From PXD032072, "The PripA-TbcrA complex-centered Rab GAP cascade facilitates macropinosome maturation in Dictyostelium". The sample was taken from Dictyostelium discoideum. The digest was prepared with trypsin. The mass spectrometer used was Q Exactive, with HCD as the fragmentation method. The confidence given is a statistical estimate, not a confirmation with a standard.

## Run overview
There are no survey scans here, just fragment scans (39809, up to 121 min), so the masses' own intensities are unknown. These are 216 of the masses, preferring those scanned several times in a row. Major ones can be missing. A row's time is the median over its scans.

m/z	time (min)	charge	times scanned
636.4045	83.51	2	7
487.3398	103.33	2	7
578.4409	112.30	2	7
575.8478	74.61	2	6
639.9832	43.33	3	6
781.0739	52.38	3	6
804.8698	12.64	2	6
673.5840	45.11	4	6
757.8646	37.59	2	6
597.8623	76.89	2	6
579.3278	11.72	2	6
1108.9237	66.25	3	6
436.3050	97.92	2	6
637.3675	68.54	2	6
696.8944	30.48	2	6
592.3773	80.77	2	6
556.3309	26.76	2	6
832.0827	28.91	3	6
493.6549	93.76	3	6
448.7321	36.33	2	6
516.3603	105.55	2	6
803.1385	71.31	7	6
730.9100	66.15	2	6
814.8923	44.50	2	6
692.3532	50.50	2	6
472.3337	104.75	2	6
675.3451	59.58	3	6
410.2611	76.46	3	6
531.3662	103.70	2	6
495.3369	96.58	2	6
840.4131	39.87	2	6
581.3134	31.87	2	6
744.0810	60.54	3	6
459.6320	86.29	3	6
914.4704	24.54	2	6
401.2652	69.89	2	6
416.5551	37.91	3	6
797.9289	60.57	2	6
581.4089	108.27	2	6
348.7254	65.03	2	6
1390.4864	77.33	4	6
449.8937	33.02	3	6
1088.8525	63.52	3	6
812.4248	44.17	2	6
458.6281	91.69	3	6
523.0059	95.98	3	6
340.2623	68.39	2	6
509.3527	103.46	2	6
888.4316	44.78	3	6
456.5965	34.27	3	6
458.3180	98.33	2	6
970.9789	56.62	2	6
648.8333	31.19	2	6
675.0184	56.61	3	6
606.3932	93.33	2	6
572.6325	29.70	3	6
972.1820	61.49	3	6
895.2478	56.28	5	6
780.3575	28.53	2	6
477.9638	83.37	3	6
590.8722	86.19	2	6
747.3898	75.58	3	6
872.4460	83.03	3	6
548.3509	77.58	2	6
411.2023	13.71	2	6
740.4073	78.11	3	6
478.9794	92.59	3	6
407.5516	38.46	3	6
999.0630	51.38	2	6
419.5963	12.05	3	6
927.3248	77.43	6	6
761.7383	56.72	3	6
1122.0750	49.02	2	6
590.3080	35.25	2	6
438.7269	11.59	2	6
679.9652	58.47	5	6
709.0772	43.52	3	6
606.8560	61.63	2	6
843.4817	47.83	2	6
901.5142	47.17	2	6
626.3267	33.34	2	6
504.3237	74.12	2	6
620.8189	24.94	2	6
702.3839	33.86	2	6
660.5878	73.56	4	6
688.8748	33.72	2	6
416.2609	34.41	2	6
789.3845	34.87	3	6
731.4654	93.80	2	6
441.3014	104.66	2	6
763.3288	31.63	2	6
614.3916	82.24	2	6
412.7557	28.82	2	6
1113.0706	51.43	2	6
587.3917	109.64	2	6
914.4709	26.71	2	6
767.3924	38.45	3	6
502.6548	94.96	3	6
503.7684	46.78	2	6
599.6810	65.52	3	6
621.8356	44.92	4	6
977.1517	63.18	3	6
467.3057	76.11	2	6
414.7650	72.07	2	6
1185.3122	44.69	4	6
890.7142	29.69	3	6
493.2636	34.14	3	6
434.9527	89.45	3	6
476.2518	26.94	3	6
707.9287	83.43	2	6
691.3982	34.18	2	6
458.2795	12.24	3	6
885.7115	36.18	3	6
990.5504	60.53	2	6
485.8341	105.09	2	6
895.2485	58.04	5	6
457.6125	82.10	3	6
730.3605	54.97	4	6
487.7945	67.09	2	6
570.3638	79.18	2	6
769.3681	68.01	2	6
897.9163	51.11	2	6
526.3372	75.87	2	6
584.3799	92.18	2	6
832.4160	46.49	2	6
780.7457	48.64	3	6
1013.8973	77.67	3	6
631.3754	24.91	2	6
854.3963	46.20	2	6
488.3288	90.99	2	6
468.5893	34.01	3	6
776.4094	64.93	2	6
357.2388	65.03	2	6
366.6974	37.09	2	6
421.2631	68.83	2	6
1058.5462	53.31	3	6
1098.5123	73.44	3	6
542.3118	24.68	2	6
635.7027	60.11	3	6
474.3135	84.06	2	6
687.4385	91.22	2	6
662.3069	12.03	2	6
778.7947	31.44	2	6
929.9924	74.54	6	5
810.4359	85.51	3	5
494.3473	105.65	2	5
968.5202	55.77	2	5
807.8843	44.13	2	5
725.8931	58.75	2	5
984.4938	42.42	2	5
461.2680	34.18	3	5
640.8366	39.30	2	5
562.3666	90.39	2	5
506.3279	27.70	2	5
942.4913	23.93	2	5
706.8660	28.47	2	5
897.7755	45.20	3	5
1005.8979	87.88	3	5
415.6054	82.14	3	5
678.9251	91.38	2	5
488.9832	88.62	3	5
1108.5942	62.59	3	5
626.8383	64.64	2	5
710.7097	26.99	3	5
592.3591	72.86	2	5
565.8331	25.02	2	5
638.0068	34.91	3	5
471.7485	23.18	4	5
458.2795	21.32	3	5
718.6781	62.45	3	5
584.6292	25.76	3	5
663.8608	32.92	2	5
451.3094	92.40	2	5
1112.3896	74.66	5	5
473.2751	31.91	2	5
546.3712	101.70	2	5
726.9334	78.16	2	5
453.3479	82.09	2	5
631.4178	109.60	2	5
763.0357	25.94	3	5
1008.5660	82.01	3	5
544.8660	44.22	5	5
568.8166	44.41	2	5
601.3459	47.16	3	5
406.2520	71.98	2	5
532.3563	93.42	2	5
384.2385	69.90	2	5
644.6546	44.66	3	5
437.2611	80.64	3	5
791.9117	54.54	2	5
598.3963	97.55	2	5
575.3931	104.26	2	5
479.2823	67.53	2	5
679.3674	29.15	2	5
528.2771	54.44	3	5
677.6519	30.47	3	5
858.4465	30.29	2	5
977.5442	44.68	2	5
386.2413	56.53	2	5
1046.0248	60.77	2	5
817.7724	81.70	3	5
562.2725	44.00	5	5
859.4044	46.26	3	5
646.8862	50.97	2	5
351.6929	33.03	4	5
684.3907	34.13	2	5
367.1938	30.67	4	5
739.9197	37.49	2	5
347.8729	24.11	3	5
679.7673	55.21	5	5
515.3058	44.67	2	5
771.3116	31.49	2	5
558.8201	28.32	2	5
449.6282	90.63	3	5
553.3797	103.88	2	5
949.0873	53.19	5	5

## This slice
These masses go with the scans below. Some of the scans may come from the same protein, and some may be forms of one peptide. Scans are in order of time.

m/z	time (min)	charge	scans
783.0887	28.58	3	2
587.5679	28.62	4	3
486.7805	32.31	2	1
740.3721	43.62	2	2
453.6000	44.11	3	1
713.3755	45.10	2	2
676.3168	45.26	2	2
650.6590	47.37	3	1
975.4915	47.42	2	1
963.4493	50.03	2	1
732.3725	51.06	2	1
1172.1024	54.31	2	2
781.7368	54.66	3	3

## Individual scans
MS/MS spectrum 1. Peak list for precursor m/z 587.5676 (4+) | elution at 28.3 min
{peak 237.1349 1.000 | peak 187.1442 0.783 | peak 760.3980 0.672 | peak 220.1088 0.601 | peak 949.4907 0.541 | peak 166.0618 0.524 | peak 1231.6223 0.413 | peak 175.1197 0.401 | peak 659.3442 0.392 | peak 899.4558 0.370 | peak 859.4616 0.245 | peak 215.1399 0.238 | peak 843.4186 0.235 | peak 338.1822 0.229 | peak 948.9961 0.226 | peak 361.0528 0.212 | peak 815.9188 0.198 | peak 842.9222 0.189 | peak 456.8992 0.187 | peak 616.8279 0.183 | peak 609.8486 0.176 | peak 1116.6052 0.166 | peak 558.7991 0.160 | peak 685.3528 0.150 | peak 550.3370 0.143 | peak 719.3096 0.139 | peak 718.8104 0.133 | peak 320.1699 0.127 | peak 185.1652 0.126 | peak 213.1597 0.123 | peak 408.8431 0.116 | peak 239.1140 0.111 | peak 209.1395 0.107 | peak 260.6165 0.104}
Assignments:
| m/z | ion |
|---|---|
| 175.1197 | y(1) |
| 185.1652 | IV-CO internal |
| 187.1442 | TI-CO internal |
| 209.1395 | a(2) |
| 213.1597 | IV internal |
| 215.1399 | TI internal |
| 237.1349 | b(2) |
| 239.1140 | HT internal |
| 320.1699 | b(3)-H2O |
| 338.1822 | b(3) |
| 456.8992 | y(11)^3 |
| 550.3370 | b(5) |
| 558.7991 | y(9)^2 |
| 659.3442 | y(5) |
| 760.3980 | y(6) |
| 842.9222 | y(14)^2 |
| 843.4186 | y(14)^2 isotope |
| 859.4616 | y(7) |
| 899.4558 | y(15)^2 |
| 948.9961 | y(16)^2 |
| 1116.6052 | b(10) |
| 1231.6223 | b(11) |
Match: VHTIVISTQHDEKVTNEQIR - very strong, 99%
Protein: S-adenosylmethionine synthase (metK, Q54F07)

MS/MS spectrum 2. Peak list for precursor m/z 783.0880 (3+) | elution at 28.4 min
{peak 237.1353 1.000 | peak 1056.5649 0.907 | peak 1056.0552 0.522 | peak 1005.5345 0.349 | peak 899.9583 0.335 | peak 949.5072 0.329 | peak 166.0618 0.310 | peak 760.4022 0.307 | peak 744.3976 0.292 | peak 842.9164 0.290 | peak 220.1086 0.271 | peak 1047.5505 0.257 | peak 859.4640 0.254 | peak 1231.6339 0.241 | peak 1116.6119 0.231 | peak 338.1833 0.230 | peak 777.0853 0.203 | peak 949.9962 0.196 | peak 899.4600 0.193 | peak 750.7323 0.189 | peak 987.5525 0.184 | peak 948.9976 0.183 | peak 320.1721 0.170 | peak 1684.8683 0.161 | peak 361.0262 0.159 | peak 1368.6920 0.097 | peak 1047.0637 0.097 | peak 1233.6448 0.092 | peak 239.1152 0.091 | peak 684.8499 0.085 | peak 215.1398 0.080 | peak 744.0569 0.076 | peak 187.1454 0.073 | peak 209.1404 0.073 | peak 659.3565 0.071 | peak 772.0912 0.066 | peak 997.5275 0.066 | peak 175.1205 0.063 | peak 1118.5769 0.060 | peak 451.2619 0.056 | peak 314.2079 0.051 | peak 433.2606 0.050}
Same neutral mass as scan 1, in a different charge state and at about the same time. Shared peaks include scan 1's b(11), y(1), y(5), y(6), y(7), y(14)^2, y(15)^2 and y(16)^2.
Assignments:
| m/z | ion |
|---|---|
| 175.1205 | y(1) |
| 187.1454 | TI-CO internal |
| 209.1404 | a(2) |
| 215.1398 | TI internal |
| 237.1353 | b(2) |
| 239.1152 | HT internal |
| 314.2079 | TIV internal |
| 320.1721 | b(3)-H2O |
| 338.1833 | b(3) |
| 433.2606 | b(4)-H2O |
| 451.2619 | b(4) |
| 659.3565 | y(5) |
| 684.8499 | y(11)^2 |
| 760.4022 | y(6) |
| 777.0853 | p-H2O^3 |
| 842.9164 | y(14)^2 |
| 859.4640 | y(7) |
| 899.4600 | y(15)^2 |
| 899.9583 | y(15)^2 isotope |
| 948.9976 | y(16)^2 |
| 949.5072 | y(16)^2 isotope |
| 987.5525 | y(8) |
| 1005.5345 | y(17)^2 |
| 1047.0637 | y(18)-H2O^2 |
| 1047.5505 | y(18)-NH3^2 |
| 1056.0552 | y(18)^2 |
| 1056.5649 | y(18)^2 isotope |
| 1116.6119 | b(10) |
| 1231.6339 | b(11) |
| 1368.6920 | y(11) |
Match: VHTIVISTQHDEKVTNEQIR - very strong, 99%
Protein: S-adenosylmethionine synthase (metK, Q54F07)

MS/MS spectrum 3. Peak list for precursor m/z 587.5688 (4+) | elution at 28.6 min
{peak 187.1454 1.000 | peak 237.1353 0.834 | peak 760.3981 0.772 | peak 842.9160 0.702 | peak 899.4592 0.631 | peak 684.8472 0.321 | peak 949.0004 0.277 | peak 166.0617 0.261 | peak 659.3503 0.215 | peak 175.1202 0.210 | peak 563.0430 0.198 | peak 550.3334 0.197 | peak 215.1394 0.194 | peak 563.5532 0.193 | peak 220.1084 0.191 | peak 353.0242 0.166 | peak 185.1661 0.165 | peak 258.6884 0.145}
Same neutral mass as scan 2, in a different charge state and at about the same time. Shared peaks include that scan's b(2), y(1), y(5), y(6), y(11)^2, y(14)^2, y(15)^2 and y(16)^2.
Assignments:
| m/z | ion |
|---|---|
| 175.1202 | y(1) |
| 187.1454 | TI-CO internal |
| 215.1394 | TI internal |
| 237.1353 | b(2) |
| 550.3334 | b(5) |
| 659.3503 | y(5) |
| 684.8472 | y(11)^2 |
| 760.3981 | y(6) |
| 842.9160 | y(14)^2 |
| 899.4592 | y(15)^2 |
| 949.0004 | y(16)^2 |
Match: VHTIVISTQHDEKVTNEQIR - strong, 90%
Protein: S-adenosylmethionine synthase (metK, Q54F07)

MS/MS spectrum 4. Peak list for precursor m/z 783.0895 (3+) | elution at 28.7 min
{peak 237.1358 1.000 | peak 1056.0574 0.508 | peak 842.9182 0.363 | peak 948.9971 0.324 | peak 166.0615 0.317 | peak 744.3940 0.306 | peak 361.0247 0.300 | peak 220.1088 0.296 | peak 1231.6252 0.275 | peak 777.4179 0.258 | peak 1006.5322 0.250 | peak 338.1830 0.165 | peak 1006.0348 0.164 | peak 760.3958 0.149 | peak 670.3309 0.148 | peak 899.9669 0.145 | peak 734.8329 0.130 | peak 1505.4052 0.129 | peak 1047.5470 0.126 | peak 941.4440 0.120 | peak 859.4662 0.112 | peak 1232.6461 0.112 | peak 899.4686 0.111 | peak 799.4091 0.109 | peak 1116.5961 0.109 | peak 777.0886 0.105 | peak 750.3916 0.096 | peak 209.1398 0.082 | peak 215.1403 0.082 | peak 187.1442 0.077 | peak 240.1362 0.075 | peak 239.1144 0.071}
The same neutral mass as scan 3, in a different charge state and at about the same time. Recurring here: that scan's b(2), y(6), y(14)^2, y(15)^2 and y(16)^2.
Assignments:
| m/z | ion |
|---|---|
| 187.1442 | TI-CO internal |
| 209.1398 | a(2) |
| 215.1403 | TI internal |
| 237.1358 | b(2) |
| 239.1144 | HT internal |
| 338.1830 | b(3) |
| 760.3958 | y(6) |
| 777.0886 | p-H2O^3 |
| 777.4179 | p-NH3^3 |
| 799.4091 | y(13)^2 |
| 842.9182 | y(14)^2 |
| 859.4662 | y(7) |
| 899.4686 | y(15)^2 |
| 899.9669 | y(15)^2 isotope |
| 948.9971 | y(16)^2 |
| 1047.5470 | y(18)-NH3^2 |
| 1056.0574 | y(18)^2 |
Match: VHTIVISTQHDEKVTNEQIR - very strong, 99%
Protein: S-adenosylmethionine synthase (metK, Q54F07)

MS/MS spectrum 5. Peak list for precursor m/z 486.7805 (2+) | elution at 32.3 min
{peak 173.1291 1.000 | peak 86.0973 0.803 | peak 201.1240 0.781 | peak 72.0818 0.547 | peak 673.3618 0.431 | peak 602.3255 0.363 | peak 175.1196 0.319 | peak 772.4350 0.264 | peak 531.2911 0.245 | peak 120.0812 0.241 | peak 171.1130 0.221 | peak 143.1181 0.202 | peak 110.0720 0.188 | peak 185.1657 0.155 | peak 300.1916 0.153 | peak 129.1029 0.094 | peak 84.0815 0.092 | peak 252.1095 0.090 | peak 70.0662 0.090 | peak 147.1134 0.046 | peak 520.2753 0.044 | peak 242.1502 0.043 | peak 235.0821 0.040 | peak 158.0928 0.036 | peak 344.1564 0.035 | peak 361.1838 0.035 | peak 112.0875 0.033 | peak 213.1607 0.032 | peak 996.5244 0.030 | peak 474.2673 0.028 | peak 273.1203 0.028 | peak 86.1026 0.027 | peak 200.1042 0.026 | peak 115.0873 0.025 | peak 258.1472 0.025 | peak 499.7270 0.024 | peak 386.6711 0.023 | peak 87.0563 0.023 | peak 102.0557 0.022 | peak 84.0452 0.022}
Assignments:
| m/z | ion |
|---|---|
| 72.0818 | Imm-V |
| 86.0973 | Imm-L/I |
| 112.0875 | Imm-R-NH3 |
| 143.1181 | VA-CO internal |
| 158.0928 | y(1)-NH3 |
| 171.1130 | VA internal |
| 173.1291 | a(2) |
| 175.1196 | y(1) |
| 185.1657 | LV-CO internal |
| 200.1042 | AAG internal |
| 201.1240 | b(2) |
| 213.1607 | LV internal |
| 242.1502 | VAA internal |
| 273.1203 | y(2)-NH3 |
| 300.1916 | b(3) |
| 344.1564 | y(3)-NH3 |
| 361.1838 | y(3) |
| 474.2673 | y(4) |
| 531.2911 | y(5) |
| 602.3255 | y(6) |
| 673.3618 | y(7) |
| 772.4350 | y(8) |
Match: SLVAAGLADR - very strong, 99%
Protein: S-adenosylmethionine synthase (metK, Q54F07)

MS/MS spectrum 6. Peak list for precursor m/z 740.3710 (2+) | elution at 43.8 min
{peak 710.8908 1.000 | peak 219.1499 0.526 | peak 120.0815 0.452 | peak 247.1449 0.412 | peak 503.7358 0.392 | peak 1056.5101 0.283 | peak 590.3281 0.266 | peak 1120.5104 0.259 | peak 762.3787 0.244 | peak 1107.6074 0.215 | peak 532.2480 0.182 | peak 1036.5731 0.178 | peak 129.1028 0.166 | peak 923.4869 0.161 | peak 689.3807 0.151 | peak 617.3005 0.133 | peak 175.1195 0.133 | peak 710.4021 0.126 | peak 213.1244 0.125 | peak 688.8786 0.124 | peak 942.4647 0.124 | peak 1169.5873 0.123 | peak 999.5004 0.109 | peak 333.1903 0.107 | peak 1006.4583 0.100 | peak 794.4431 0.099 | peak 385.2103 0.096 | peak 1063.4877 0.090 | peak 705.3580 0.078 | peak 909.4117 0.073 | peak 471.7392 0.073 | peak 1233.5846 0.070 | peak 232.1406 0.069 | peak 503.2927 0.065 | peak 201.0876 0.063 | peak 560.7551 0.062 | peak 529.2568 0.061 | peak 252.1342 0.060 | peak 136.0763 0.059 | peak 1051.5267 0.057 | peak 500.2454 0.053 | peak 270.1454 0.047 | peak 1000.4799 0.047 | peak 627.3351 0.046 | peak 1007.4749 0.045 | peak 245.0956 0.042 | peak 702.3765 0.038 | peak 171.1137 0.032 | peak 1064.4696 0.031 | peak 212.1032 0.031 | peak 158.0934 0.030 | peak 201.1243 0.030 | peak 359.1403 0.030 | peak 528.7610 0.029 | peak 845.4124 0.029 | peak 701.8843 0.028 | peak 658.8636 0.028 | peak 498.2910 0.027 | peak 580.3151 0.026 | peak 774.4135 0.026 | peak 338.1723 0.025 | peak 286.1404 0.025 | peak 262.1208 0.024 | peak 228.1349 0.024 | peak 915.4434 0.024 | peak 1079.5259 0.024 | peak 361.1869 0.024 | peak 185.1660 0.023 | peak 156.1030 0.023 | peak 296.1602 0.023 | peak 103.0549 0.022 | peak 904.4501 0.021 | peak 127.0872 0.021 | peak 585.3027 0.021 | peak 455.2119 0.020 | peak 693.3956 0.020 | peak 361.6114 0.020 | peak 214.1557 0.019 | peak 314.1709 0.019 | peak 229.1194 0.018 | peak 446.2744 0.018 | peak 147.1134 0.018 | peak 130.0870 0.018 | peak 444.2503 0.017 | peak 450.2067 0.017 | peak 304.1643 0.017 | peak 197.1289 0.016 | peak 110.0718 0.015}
Assignments:
| m/z | ion |
|---|---|
| 120.0815 | Imm-F |
| 158.0934 | y(1)-NH3 |
| 171.1137 | IG internal |
| 175.1195 | y(1) |
| 212.1032 | GGP internal |
| 219.1499 | a(2) |
| 228.1349 | IGG internal |
| 232.1406 | y(2) |
| 245.0956 | PM[+15.9949] internal |
| 247.1449 | b(2) |
| 333.1903 | y(3) |
| 359.1403 | GGPM[+15.9949] internal |
| 446.2744 | y(4) |
| 455.2119 | y(9)^2 |
| 471.7392 | y(10)-CH4SO^2 |
| 500.2454 | y(11)-CH4SO^2 |
| 503.2927 | y(5) |
| 503.7358 | y(10)^2 |
| 528.7610 | y(12)-CH4SO^2 |
| 532.2480 | y(11)^2 |
| 560.7551 | y(12)^2 |
| 585.3027 | y(13)-CH4SO^2 |
| 590.3281 | y(6) |
| 617.3005 | y(13)^2 |
| 705.3580 | y(7) |
| 762.3787 | y(8) |
| 845.4124 | y(9)-CH4SO |
| 909.4117 | y(9) |
| 942.4647 | y(10)-CH4SO |
| 1006.4583 | y(10) |
| 1056.5101 | y(12)-CH4SO |
| 1063.4877 | y(11) |
| 1120.5104 | y(12) |
| 1169.5873 | y(13)-CH4SO |
| 1233.5846 | y(13) |
Match: FVIGGPM[+15.9949]GDSGLTGR - very strong, 99%
Protein: S-adenosylmethionine synthase (metK, Q54F07)

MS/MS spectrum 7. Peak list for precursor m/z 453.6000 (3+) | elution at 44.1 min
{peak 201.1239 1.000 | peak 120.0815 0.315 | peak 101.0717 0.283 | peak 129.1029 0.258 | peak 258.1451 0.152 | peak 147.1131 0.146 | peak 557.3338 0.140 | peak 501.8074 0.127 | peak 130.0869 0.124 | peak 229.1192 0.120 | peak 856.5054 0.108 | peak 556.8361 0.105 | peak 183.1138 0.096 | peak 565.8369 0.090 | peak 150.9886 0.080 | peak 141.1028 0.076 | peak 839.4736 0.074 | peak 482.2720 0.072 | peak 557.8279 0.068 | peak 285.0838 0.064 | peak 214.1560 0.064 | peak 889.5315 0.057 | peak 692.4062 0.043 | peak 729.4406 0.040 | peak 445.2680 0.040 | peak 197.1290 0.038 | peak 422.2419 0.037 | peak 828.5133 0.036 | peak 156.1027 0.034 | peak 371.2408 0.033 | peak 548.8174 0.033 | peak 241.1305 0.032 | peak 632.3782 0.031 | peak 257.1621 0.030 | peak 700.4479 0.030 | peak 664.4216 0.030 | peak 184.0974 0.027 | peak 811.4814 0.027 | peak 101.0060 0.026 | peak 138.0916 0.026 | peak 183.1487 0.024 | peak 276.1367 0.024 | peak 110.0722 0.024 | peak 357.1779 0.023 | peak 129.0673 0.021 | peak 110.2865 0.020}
Assignments:
| m/z | ion |
|---|---|
| 101.0717 | Imm-Q |
| 120.0815 | Imm-F |
| 129.1029 | y(1)-H2O |
| 130.0869 | y(1)-NH3 |
| 138.0916 | y(2)^2 |
| 147.1131 | y(1) |
| 201.1239 | a(2) |
| 229.1192 | b(2) |
| 257.1621 | y(2)-H2O |
| 258.1451 | y(2)-NH3 |
| 276.1367 | FQ internal |
| 357.1779 | b(3) |
| 371.2408 | LTR internal |
| 422.2419 | y(3) |
| 445.2680 | y(7)^2 |
| 501.8074 | y(8)^2 |
| 556.8361 | y(9)-H2O^2 |
| 557.3338 | y(9)-H2O^2 isotope |
| 565.8369 | y(9)^2 |
| 632.3782 | y(5) |
| 889.5315 | y(7) |
Match: DLQLTRPIFQK - very strong, 99%
Protein: S-adenosylmethionine synthase (metK, Q54F07)

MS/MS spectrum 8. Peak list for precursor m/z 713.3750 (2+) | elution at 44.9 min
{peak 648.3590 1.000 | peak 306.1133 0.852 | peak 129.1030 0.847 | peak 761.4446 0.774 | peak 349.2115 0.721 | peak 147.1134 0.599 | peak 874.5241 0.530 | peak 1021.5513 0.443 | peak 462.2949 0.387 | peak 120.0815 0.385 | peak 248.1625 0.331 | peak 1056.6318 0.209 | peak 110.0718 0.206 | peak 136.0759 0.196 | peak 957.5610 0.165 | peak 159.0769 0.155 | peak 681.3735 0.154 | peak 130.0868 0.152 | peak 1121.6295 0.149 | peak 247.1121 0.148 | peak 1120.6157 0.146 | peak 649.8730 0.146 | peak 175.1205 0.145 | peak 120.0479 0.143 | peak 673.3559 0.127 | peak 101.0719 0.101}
Assignments:
| m/z | ion |
|---|---|
| 129.1030 | y(1)-H2O |
| 130.0868 | y(1)-NH3 |
| 147.1134 | y(1) |
| 159.0769 | b(2) |
| 247.1121 | M[+15.9949]V internal |
| 248.1625 | y(2) |
| 306.1133 | b(3) |
| 349.2115 | y(3) |
| 462.2949 | y(4) |
| 648.3590 | y(6) |
| 681.3735 | p-CH4SO^2 |
| 761.4446 | y(7) |
| 874.5241 | y(8) |
| 957.5610 | y(9)-CH4SO |
| 1056.6318 | y(10)-CH4SO |
Match: TGM[+15.9949]VM[+15.9949]ILGEITTK - very strong, 99%
Protein: S-adenosylmethionine synthase (metK, Q54F07)

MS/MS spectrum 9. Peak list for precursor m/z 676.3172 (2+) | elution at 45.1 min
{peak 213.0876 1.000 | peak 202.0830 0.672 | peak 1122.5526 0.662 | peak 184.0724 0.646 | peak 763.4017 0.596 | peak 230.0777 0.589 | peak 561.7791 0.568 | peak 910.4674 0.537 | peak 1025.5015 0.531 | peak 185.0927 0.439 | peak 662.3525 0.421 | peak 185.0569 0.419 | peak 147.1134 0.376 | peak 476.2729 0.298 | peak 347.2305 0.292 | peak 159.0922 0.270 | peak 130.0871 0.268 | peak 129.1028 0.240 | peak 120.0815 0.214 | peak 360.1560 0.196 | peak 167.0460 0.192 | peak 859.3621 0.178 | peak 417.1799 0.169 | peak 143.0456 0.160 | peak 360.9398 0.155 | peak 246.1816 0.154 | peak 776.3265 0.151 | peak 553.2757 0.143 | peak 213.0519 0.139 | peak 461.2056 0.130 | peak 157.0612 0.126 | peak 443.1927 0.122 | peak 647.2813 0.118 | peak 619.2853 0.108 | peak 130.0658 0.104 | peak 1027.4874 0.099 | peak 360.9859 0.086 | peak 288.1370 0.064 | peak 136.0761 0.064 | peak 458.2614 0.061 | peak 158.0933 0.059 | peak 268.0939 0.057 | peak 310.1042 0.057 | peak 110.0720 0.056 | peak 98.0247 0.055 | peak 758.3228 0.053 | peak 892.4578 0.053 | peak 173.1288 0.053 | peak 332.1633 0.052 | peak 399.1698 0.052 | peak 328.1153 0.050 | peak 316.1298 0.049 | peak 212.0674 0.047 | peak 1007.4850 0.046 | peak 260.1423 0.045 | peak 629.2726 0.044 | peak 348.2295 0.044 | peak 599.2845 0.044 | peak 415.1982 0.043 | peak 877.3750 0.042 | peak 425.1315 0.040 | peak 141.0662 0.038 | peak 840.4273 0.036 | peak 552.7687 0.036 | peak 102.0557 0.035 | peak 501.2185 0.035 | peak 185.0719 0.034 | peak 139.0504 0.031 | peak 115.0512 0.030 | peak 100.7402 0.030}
Assignments:
| m/z | ion |
|---|---|
| 102.0557 | Imm-E |
| 120.0815 | Imm-F |
| 129.1028 | y(1)-H2O |
| 130.0871 | y(1)-NH3 |
| 147.1134 | y(1) |
| 159.0922 | Imm-W |
| 185.0927 | DP-CO internal |
| 202.0830 | a(2) |
| 212.0674 | b(2)-H2O |
| 213.0519 | b(2)-NH3 |
| 213.0876 | DP internal |
| 230.0777 | b(2) |
| 246.1816 | y(2) |
| 260.1423 | TW-CO internal |
| 288.1370 | TW internal |
| 310.1042 | b(3)-NH3 |
| 316.1298 | WE internal |
| 328.1153 | DPD internal |
| 347.2305 | y(3) |
| 360.1560 | PDF internal |
| 399.1698 | TWE-H2O internal |
| 417.1799 | TWE internal |
| 425.1315 | b(4)-NH3 |
| 458.2614 | y(4)-H2O |
| 461.2056 | PDFT internal |
| 476.2729 | y(4) |
| 552.7687 | y(9)-H2O^2 |
| 561.7791 | y(9)^2 |
| 647.2813 | PDFTW internal |
| 662.3525 | y(5) |
| 763.4017 | y(6) |
| 776.3265 | PDFTWE internal |
| 892.4578 | y(7)-H2O |
| 910.4674 | y(7) |
| 1007.4850 | y(8)-H2O |
| 1025.5015 | y(8) |
| 1122.5526 | y(9) |
Match: NDPDFTWETVK - very strong, 99%
Protein: S-adenosylmethionine synthase (metK, Q54F07)

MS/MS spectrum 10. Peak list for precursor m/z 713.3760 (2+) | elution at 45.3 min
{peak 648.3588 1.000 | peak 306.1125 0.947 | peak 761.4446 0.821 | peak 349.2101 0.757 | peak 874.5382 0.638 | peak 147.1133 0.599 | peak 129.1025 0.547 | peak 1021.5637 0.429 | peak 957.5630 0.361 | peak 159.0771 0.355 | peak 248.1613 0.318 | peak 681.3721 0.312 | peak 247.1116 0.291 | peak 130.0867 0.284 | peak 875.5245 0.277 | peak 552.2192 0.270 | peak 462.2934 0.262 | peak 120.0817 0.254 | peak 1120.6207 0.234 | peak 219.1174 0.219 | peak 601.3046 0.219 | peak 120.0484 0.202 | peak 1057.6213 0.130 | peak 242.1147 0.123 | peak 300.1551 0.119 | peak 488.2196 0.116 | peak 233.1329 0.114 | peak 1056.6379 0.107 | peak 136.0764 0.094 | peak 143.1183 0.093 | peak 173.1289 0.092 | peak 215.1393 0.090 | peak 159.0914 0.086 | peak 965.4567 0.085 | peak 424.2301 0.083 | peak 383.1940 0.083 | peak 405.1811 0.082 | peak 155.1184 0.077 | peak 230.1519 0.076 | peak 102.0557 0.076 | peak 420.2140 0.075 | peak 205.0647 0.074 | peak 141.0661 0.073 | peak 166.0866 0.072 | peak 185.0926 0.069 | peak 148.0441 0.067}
The same precursor as scan 8 and at about the same time. The peaks in common include scan 8's b(2), b(3), y(1), y(2), y(3), y(4), y(6) and y(7).
Assignments:
| m/z | ion |
|---|---|
| 102.0557 | Imm-E |
| 129.1025 | y(1)-H2O |
| 130.0867 | y(1)-NH3 |
| 141.0661 | b(2)-H2O |
| 147.1133 | y(1) |
| 159.0771 | b(2) |
| 205.0647 | GM[+15.9949] internal |
| 215.1393 | IT internal |
| 219.1174 | M[+15.9949]V-CO internal |
| 230.1519 | y(2)-H2O |
| 242.1147 | b(3)-CH4SO |
| 247.1116 | M[+15.9949]V internal |
| 248.1613 | y(2) |
| 300.1551 | LGE internal |
| 306.1125 | b(3) |
| 349.2101 | y(3) |
| 405.1811 | b(4) |
| 462.2934 | y(4) |
| 488.2196 | b(5)-CH4SO |
| 552.2192 | b(5) |
| 601.3046 | b(6)-CH4SO |
| 648.3588 | y(6) |
| 681.3721 | p-CH4SO^2 |
| 761.4446 | y(7) |
| 957.5630 | y(9)-CH4SO |
| 1021.5637 | y(9) |
| 1056.6379 | y(10)-CH4SO |
| 1120.6207 | y(10) |
Match: TGM[+15.9949]VM[+15.9949]ILGEITTK - very strong, 99%
Protein: S-adenosylmethionine synthase (metK, Q54F07)

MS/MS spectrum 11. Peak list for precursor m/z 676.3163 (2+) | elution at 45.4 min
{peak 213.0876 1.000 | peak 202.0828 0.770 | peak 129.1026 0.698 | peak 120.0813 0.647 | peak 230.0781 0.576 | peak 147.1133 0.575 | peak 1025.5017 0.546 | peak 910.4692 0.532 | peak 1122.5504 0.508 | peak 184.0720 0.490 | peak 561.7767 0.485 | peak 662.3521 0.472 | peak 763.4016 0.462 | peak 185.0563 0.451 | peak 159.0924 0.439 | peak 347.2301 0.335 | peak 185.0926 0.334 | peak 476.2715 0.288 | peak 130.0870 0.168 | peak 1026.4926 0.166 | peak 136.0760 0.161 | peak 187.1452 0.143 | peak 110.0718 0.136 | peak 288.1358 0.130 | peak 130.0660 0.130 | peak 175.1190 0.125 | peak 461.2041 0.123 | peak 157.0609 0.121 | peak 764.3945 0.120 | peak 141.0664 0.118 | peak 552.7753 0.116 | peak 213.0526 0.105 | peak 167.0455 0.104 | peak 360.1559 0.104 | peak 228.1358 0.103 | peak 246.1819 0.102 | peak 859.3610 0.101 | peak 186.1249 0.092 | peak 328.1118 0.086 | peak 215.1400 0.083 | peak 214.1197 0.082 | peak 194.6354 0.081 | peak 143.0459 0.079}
The same precursor as scan 9 and at about the same time. The peaks in common include scan 9's y(3), y(4), y(5), y(6), y(7), y(8), y(9) and y(9)^2.
Assignments:
| m/z | ion |
|---|---|
| 120.0813 | Imm-F |
| 129.1026 | y(1)-H2O |
| 130.0870 | y(1)-NH3 |
| 147.1133 | y(1) |
| 159.0924 | Imm-W |
| 185.0926 | DP-CO internal |
| 202.0828 | a(2) |
| 213.0526 | b(2)-NH3 |
| 213.0876 | DP internal |
| 230.0781 | b(2) |
| 246.1819 | y(2) |
| 288.1358 | TW internal |
| 347.2301 | y(3) |
| 360.1559 | PDF internal |
| 461.2041 | PDFT internal |
| 476.2715 | y(4) |
| 552.7753 | y(9)-H2O^2 |
| 561.7767 | y(9)^2 |
| 662.3521 | y(5) |
| 763.4016 | y(6) |
| 910.4692 | y(7) |
| 1025.5017 | y(8) |
| 1122.5504 | y(9) |
Match: NDPDFTWETVK - very strong, 99%
Protein: S-adenosylmethionine synthase (metK, Q54F07)

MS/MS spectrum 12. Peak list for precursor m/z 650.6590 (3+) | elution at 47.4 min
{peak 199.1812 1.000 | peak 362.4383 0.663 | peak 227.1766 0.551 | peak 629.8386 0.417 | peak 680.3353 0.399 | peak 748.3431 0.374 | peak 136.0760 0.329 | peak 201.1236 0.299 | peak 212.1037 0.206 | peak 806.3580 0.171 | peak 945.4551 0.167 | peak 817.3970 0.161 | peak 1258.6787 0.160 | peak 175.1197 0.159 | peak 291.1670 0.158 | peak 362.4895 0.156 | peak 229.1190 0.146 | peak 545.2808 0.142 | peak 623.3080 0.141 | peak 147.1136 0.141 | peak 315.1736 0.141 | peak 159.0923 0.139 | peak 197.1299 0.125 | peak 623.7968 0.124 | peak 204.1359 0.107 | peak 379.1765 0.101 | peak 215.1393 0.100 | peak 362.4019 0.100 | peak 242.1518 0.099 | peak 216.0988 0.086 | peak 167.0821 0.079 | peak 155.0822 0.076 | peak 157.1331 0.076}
Assignments:
| m/z | ion |
|---|---|
| 136.0760 | Imm-Y |
| 147.1136 | y(1) |
| 159.0923 | Imm-W |
| 199.1812 | a(2) |
| 201.1236 | ID-CO internal |
| 204.1359 | y(2) |
| 227.1766 | b(2) |
| 229.1190 | ID internal |
| 291.1670 | y(3) |
| 623.3080 | y(7) |
| 680.3353 | y(8) |
| 748.3431 | y(16)^2 |
| 817.3970 | y(9) |
| 945.4551 | y(11) |
Match: IIIDSYGGWGAHGGGAFSGK - strong, 90%
Protein: S-adenosylmethionine synthase (metK, Q54F07)

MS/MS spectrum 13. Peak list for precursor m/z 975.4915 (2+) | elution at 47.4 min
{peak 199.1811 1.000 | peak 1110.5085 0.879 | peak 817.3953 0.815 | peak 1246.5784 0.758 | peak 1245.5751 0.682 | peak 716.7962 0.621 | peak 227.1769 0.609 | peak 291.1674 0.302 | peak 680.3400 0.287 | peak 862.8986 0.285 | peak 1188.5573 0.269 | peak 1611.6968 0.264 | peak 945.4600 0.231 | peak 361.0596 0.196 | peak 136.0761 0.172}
The same neutral mass as scan 12, in a different charge state and at about the same time. Recurring here: that scan's b(2), y(3), y(8), y(9) and y(11).
Assignments:
| m/z | ion |
|---|---|
| 136.0761 | Imm-Y |
| 199.1811 | a(2) |
| 227.1769 | b(2) |
| 291.1674 | y(3) |
| 680.3400 | y(8) |
| 817.3953 | y(9) |
| 945.4600 | y(11) |
| 1188.5573 | y(13) |
| 1245.5751 | y(14) |
| 1246.5784 | y(14) isotope |
Match: IIIDSYGGWGAHGGGAFSGK - strong, 90%
Protein: S-adenosylmethionine synthase (metK, Q54F07)

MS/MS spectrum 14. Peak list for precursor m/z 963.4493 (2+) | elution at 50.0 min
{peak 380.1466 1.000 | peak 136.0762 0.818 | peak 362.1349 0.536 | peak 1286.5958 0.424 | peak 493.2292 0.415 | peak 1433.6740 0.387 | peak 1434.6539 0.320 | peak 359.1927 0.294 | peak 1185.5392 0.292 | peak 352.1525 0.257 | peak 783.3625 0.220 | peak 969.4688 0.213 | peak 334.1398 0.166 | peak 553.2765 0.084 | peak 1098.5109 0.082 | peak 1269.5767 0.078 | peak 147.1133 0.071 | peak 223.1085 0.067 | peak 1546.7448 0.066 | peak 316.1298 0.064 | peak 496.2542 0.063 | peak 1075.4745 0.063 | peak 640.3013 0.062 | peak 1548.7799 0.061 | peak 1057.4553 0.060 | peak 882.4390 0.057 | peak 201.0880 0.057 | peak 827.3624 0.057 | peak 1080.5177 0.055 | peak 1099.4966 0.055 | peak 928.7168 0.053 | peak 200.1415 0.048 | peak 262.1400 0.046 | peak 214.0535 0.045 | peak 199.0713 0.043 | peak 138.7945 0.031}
Assignments:
| m/z | ion |
|---|---|
| 136.0762 | Imm-Y |
| 147.1133 | y(1) |
| 199.0713 | b(2)-H2O |
| 262.1400 | y(2) |
| 352.1525 | a(3) |
| 359.1927 | y(3) |
| 362.1349 | b(3)-H2O |
| 380.1466 | b(3) |
| 493.2292 | b(4) |
| 496.2542 | y(4) |
| 553.2765 | y(5) |
| 640.3013 | b(5) |
| 783.3625 | y(7) |
| 882.4390 | y(8) |
| 969.4688 | y(9) |
| 1098.5109 | y(10) |
| 1185.5392 | y(11) |
| 1269.5767 | y(12)-NH3 |
| 1286.5958 | y(12) |
| 1433.6740 | y(13) |
| 1546.7448 | y(14) |
Match: [+42.0106]-SSYLFTSESVTEGHPDK - very strong, 99%
Protein: S-adenosylmethionine synthase (metK, Q54F07)

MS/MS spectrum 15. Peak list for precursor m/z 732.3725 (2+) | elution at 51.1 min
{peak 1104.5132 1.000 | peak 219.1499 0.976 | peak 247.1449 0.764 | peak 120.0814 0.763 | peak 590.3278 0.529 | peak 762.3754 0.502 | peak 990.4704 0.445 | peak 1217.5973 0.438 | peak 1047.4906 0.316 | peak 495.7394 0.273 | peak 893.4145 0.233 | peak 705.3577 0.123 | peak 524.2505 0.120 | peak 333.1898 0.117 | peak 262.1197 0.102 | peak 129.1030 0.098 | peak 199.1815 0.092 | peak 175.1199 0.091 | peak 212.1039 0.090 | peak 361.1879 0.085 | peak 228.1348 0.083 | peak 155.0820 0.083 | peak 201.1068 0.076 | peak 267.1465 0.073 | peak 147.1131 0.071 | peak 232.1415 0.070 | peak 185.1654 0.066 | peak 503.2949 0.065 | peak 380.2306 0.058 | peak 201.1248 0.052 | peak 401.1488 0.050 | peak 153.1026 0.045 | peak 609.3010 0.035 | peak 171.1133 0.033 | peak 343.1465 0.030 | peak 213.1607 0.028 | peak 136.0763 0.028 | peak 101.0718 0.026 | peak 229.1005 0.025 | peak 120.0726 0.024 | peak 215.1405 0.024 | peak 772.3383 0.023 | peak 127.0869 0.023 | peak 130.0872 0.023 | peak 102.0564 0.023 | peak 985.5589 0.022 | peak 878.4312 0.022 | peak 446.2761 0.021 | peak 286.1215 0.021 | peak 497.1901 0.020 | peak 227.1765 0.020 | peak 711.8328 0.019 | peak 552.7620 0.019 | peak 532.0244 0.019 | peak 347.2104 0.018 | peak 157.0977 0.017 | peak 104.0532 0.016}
Relative to scan 6, the neutral mass is about 16.00 Da lighter. Shared peaks include scan 6's y(1), y(2), y(3), y(4), y(5), y(6), y(7) and y(8). Moved by the same mass, divided by the ion's charge: that scan's y(9) to 893.4145, y(10) to 990.4704, y(10)^2 to 495.7394, y(11) to 1047.4906, y(11)^2 to 524.2505.
Assignments:
| m/z | ion |
|---|---|
| 104.0532 | Imm-M |
| 120.0814 | Imm-F |
| 127.0869 | GP-CO internal |
| 155.0820 | GP internal |
| 171.1133 | IG internal |
| 175.1199 | y(1) |
| 185.1654 | VI-CO internal |
| 201.1068 | PM-CO internal |
| 212.1039 | GGP internal |
| 213.1607 | VI internal |
| 215.1405 | LT internal |
| 219.1499 | a(2) |
| 228.1348 | IGG internal |
| 229.1005 | PM internal |
| 232.1415 | y(2) |
| 247.1449 | b(2) |
| 286.1215 | GPM internal |
| 333.1898 | y(3) |
| 343.1465 | GGPM internal |
| 401.1488 | PMGD internal |
| 446.2761 | y(4) |
| 495.7394 | y(10)^2 |
| 503.2949 | y(5) |
| 524.2505 | y(11)^2 |
| 552.7620 | y(12)^2 |
| 590.3278 | y(6) |
| 609.3010 | y(13)^2 |
| 705.3577 | y(7) |
| 762.3754 | y(8) |
| 893.4145 | y(9) |
| 990.4704 | y(10) |
| 1047.4906 | y(11) |
| 1104.5132 | y(12) |
| 1217.5973 | y(13) |
Match: FVIGGPMGDSGLTGR - very strong, 99%
Protein: S-adenosylmethionine synthase (metK, Q54F07)

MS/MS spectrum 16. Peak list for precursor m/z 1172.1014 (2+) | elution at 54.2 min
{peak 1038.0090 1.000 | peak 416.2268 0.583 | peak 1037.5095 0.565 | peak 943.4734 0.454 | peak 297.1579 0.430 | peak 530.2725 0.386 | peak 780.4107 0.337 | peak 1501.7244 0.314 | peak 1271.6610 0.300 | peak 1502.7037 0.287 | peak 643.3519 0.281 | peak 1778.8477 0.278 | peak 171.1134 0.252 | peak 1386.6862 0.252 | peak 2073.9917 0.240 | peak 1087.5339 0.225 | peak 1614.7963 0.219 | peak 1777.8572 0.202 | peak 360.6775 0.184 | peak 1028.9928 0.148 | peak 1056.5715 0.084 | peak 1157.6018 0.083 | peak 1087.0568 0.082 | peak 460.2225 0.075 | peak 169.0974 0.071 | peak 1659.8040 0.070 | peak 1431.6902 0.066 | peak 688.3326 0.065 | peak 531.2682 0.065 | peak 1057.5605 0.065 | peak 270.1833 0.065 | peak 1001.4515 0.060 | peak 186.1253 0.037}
Assignments:
| m/z | ion |
|---|---|
| 169.0974 | PA internal |
| 171.1134 | b(2) |
| 270.1833 | b(3) |
| 297.1579 | PAQ internal |
| 416.2268 | y(4) |
| 460.2225 | PAQY internal |
| 530.2725 | y(5) |
| 643.3519 | y(6) |
| 688.3326 | PAQYLD internal |
| 780.4107 | y(7) |
| 943.4734 | y(8) |
| 1028.9928 | y(18)-NH3^2 |
| 1037.5095 | y(18)^2 |
| 1038.0090 | y(18)^2 isotope |
| 1056.5715 | y(9) |
| 1087.0568 | y(19)^2 |
| 1157.6018 | y(10) |
| 1271.6610 | y(11) |
| 1386.6862 | y(12) |
| 1501.7244 | y(13) |
| 1614.7963 | y(14) |
| 1777.8572 | y(15) |
| 1778.8477 | y(15) isotope |
| 2073.9917 | y(18) |
Match: AVVPAQYLDDNTIYHLNPSGR - very strong, 99%
Protein: S-adenosylmethionine synthase (metK, Q54F07)

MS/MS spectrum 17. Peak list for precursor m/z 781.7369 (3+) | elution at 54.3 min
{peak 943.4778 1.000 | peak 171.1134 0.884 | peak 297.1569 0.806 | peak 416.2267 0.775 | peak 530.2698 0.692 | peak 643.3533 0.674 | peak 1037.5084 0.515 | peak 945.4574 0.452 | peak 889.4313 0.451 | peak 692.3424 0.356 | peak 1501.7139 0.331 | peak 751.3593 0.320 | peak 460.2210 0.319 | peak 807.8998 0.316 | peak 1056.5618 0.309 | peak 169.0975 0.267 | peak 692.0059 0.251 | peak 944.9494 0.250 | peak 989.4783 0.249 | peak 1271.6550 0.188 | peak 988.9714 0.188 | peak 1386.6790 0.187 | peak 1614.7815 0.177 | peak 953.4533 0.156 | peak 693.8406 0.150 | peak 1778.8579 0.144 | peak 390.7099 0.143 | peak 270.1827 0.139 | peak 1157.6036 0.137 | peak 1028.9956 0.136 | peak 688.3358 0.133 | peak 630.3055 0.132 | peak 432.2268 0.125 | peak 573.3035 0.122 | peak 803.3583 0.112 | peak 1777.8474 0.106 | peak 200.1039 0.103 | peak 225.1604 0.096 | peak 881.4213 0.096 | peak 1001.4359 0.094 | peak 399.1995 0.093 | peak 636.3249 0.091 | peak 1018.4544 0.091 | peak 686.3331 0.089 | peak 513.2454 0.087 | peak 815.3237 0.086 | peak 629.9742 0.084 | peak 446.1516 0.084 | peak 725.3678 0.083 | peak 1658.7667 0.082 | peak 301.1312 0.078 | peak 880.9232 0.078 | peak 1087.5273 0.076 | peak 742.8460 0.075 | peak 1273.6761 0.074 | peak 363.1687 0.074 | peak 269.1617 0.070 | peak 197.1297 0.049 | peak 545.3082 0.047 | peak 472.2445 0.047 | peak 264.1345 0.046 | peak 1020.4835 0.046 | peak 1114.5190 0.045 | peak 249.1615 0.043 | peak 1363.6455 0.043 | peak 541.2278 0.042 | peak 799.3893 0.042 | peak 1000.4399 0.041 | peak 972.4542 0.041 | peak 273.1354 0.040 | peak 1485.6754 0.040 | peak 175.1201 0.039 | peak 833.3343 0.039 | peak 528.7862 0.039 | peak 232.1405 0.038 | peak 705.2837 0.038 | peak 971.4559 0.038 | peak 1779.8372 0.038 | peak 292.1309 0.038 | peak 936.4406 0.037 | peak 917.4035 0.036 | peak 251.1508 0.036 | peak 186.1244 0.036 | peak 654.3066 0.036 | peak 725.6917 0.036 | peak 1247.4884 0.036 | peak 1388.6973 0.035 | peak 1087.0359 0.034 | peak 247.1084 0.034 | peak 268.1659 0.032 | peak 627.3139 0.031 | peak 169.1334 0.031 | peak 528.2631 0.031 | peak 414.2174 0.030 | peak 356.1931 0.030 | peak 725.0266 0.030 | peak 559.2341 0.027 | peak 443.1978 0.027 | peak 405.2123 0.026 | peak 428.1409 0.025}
Same neutral mass as scan 16, in a different charge state and at about the same time. Shared peaks include scan 16's y(10), y(11), y(12), y(13), y(14), y(15), y(18)^2 and y(19)^2.
Assignments:
| m/z | ion |
|---|---|
| 169.0975 | PA internal |
| 169.1334 | VP-CO internal |
| 171.1134 | b(2) |
| 175.1201 | y(1) |
| 197.1297 | VP internal |
| 200.1039 | y(4)-NH3^2 |
| 232.1405 | y(2) |
| 251.1508 | HL internal |
| 264.1345 | QY-CO internal |
| 268.1659 | VPA internal |
| 270.1827 | b(3) |
| 273.1354 | YH-CO internal |
| 292.1309 | QY internal |
| 297.1569 | PAQ internal |
| 301.1312 | YH internal |
| 363.1687 | AQY internal |
| 390.7099 | y(7)^2 |
| 399.1995 | y(4)-NH3 |
| 405.2123 | QYL internal |
| 414.2174 | IYH internal |
| 416.2267 | y(4) |
| 446.1516 | DDNT internal |
| 460.2210 | PAQY internal |
| 472.2445 | y(8)^2 |
| 513.2454 | y(5)-NH3 |
| 528.7862 | y(9)^2 |
| 530.2698 | y(5) |
| 573.3035 | PAQYL internal |
| 636.3249 | y(11)^2 |
| 643.3533 | y(6) |
| 688.3358 | PAQYLD internal |
| 692.0059 | y(18)^3 |
| 692.3424 | y(18)^3 isotope |
| 693.8406 | y(12)^2 |
| 725.0266 | y(19)^3 |
| 742.8460 | y(13)-NH3^2 |
| 751.3593 | y(13)^2 |
| 799.3893 | y(14)-NH3^2 |
| 807.8998 | y(14)^2 |
| 880.9232 | y(15)-NH3^2 |
| 881.4213 | y(15)-NH3^2 isotope |
| 889.4313 | y(15)^2 |
| 943.4778 | y(8) |
| 944.9494 | y(16)-NH3^2 |
| 945.4574 | y(16)-NH3^2 isotope |
| 953.4533 | y(16)^2 |
| 988.9714 | y(17)^2 |
| 989.4783 | y(17)^2 isotope |
| 1028.9956 | y(18)-NH3^2 |
| 1037.5084 | y(18)^2 |
| 1056.5618 | y(9) |
| 1087.0359 | y(19)^2 |
| 1157.6036 | y(10) |
| 1271.6550 | y(11) |
| 1386.6790 | y(12) |
| 1501.7139 | y(13) |
| 1614.7815 | y(14) |
| 1777.8474 | y(15) |
| 1778.8579 | y(15) isotope |
Match: AVVPAQYLDDNTIYHLNPSGR - very strong, 99%
Protein: S-adenosylmethionine synthase (metK, Q54F07)

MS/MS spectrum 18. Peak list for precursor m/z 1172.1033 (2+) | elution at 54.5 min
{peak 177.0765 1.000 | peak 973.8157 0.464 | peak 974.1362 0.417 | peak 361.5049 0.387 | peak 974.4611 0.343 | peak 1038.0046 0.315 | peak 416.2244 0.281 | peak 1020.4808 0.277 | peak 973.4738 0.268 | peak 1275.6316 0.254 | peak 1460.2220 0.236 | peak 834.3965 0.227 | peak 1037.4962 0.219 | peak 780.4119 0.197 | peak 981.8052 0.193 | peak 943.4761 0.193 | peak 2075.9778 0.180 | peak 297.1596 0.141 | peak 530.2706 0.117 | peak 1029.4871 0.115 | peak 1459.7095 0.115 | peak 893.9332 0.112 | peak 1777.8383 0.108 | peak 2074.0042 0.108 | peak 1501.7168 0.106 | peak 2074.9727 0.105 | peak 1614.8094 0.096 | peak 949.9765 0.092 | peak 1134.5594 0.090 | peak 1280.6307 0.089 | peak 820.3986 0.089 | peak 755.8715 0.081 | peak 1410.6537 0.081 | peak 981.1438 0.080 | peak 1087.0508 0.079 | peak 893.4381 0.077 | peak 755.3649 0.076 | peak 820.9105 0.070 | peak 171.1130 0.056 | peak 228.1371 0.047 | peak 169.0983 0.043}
The same neutral mass as scan 17, at another charge and at about the same time. Shared peaks include that scan's y(4), y(5), y(8), y(13), y(14), y(15), y(18)^2 and y(19)^2.
Assignments:
| m/z | ion |
|---|---|
| 171.1130 | b(2) |
| 416.2244 | y(4) |
| 530.2706 | y(5) |
| 780.4119 | y(7) |
| 943.4761 | y(8) |
| 1037.4962 | y(18)^2 |
| 1038.0046 | y(18)^2 isotope |
| 1087.0508 | y(19)^2 |
| 1501.7168 | y(13) |
| 1614.8094 | y(14) |
| 1777.8383 | y(15) |
| 2074.0042 | y(18) |
Match: AVVPAQYLDDNTIYHLNPSGR - strong, 90%
Protein: S-adenosylmethionine synthase (metK, Q54F07)

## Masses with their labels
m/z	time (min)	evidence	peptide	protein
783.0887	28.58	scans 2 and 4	VHTIVISTQHDEKVTNEQIR	metK
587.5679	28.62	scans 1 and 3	VHTIVISTQHDEKVTNEQIR	metK
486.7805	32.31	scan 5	SLVAAGLADR	metK
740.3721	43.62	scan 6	FVIGGPM[+15.9949]GDSGLTGR	metK
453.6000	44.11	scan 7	DLQLTRPIFQK	metK
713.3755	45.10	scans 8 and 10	TGM[+15.9949]VM[+15.9949]ILGEITTK	metK
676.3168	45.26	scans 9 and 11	NDPDFTWETVK	metK
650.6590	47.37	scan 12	IIIDSYGGWGAHGGGAFSGK	metK
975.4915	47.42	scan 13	IIIDSYGGWGAHGGGAFSGK	metK
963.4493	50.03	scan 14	[+42.0106]-SSYLFTSESVTEGHPDK	metK
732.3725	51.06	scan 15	FVIGGPMGDSGLTGR	metK
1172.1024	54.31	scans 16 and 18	AVVPAQYLDDNTIYHLNPSGR	metK
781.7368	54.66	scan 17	AVVPAQYLDDNTIYHLNPSGR	metK

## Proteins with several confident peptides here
- Scans 1, 2, 3, 4, 5, 6, 7, 8, 9, 10, 11, 12, 13, 14, 15, 16, 17 and 18: 9 peptides of S-adenosylmethionine synthase (metK, Q54F07). These scans cover residues 2-18, 48-60, 187-206, 216-251, 253-272, 291-300, 350-360 and 370-380 of its 384 residues.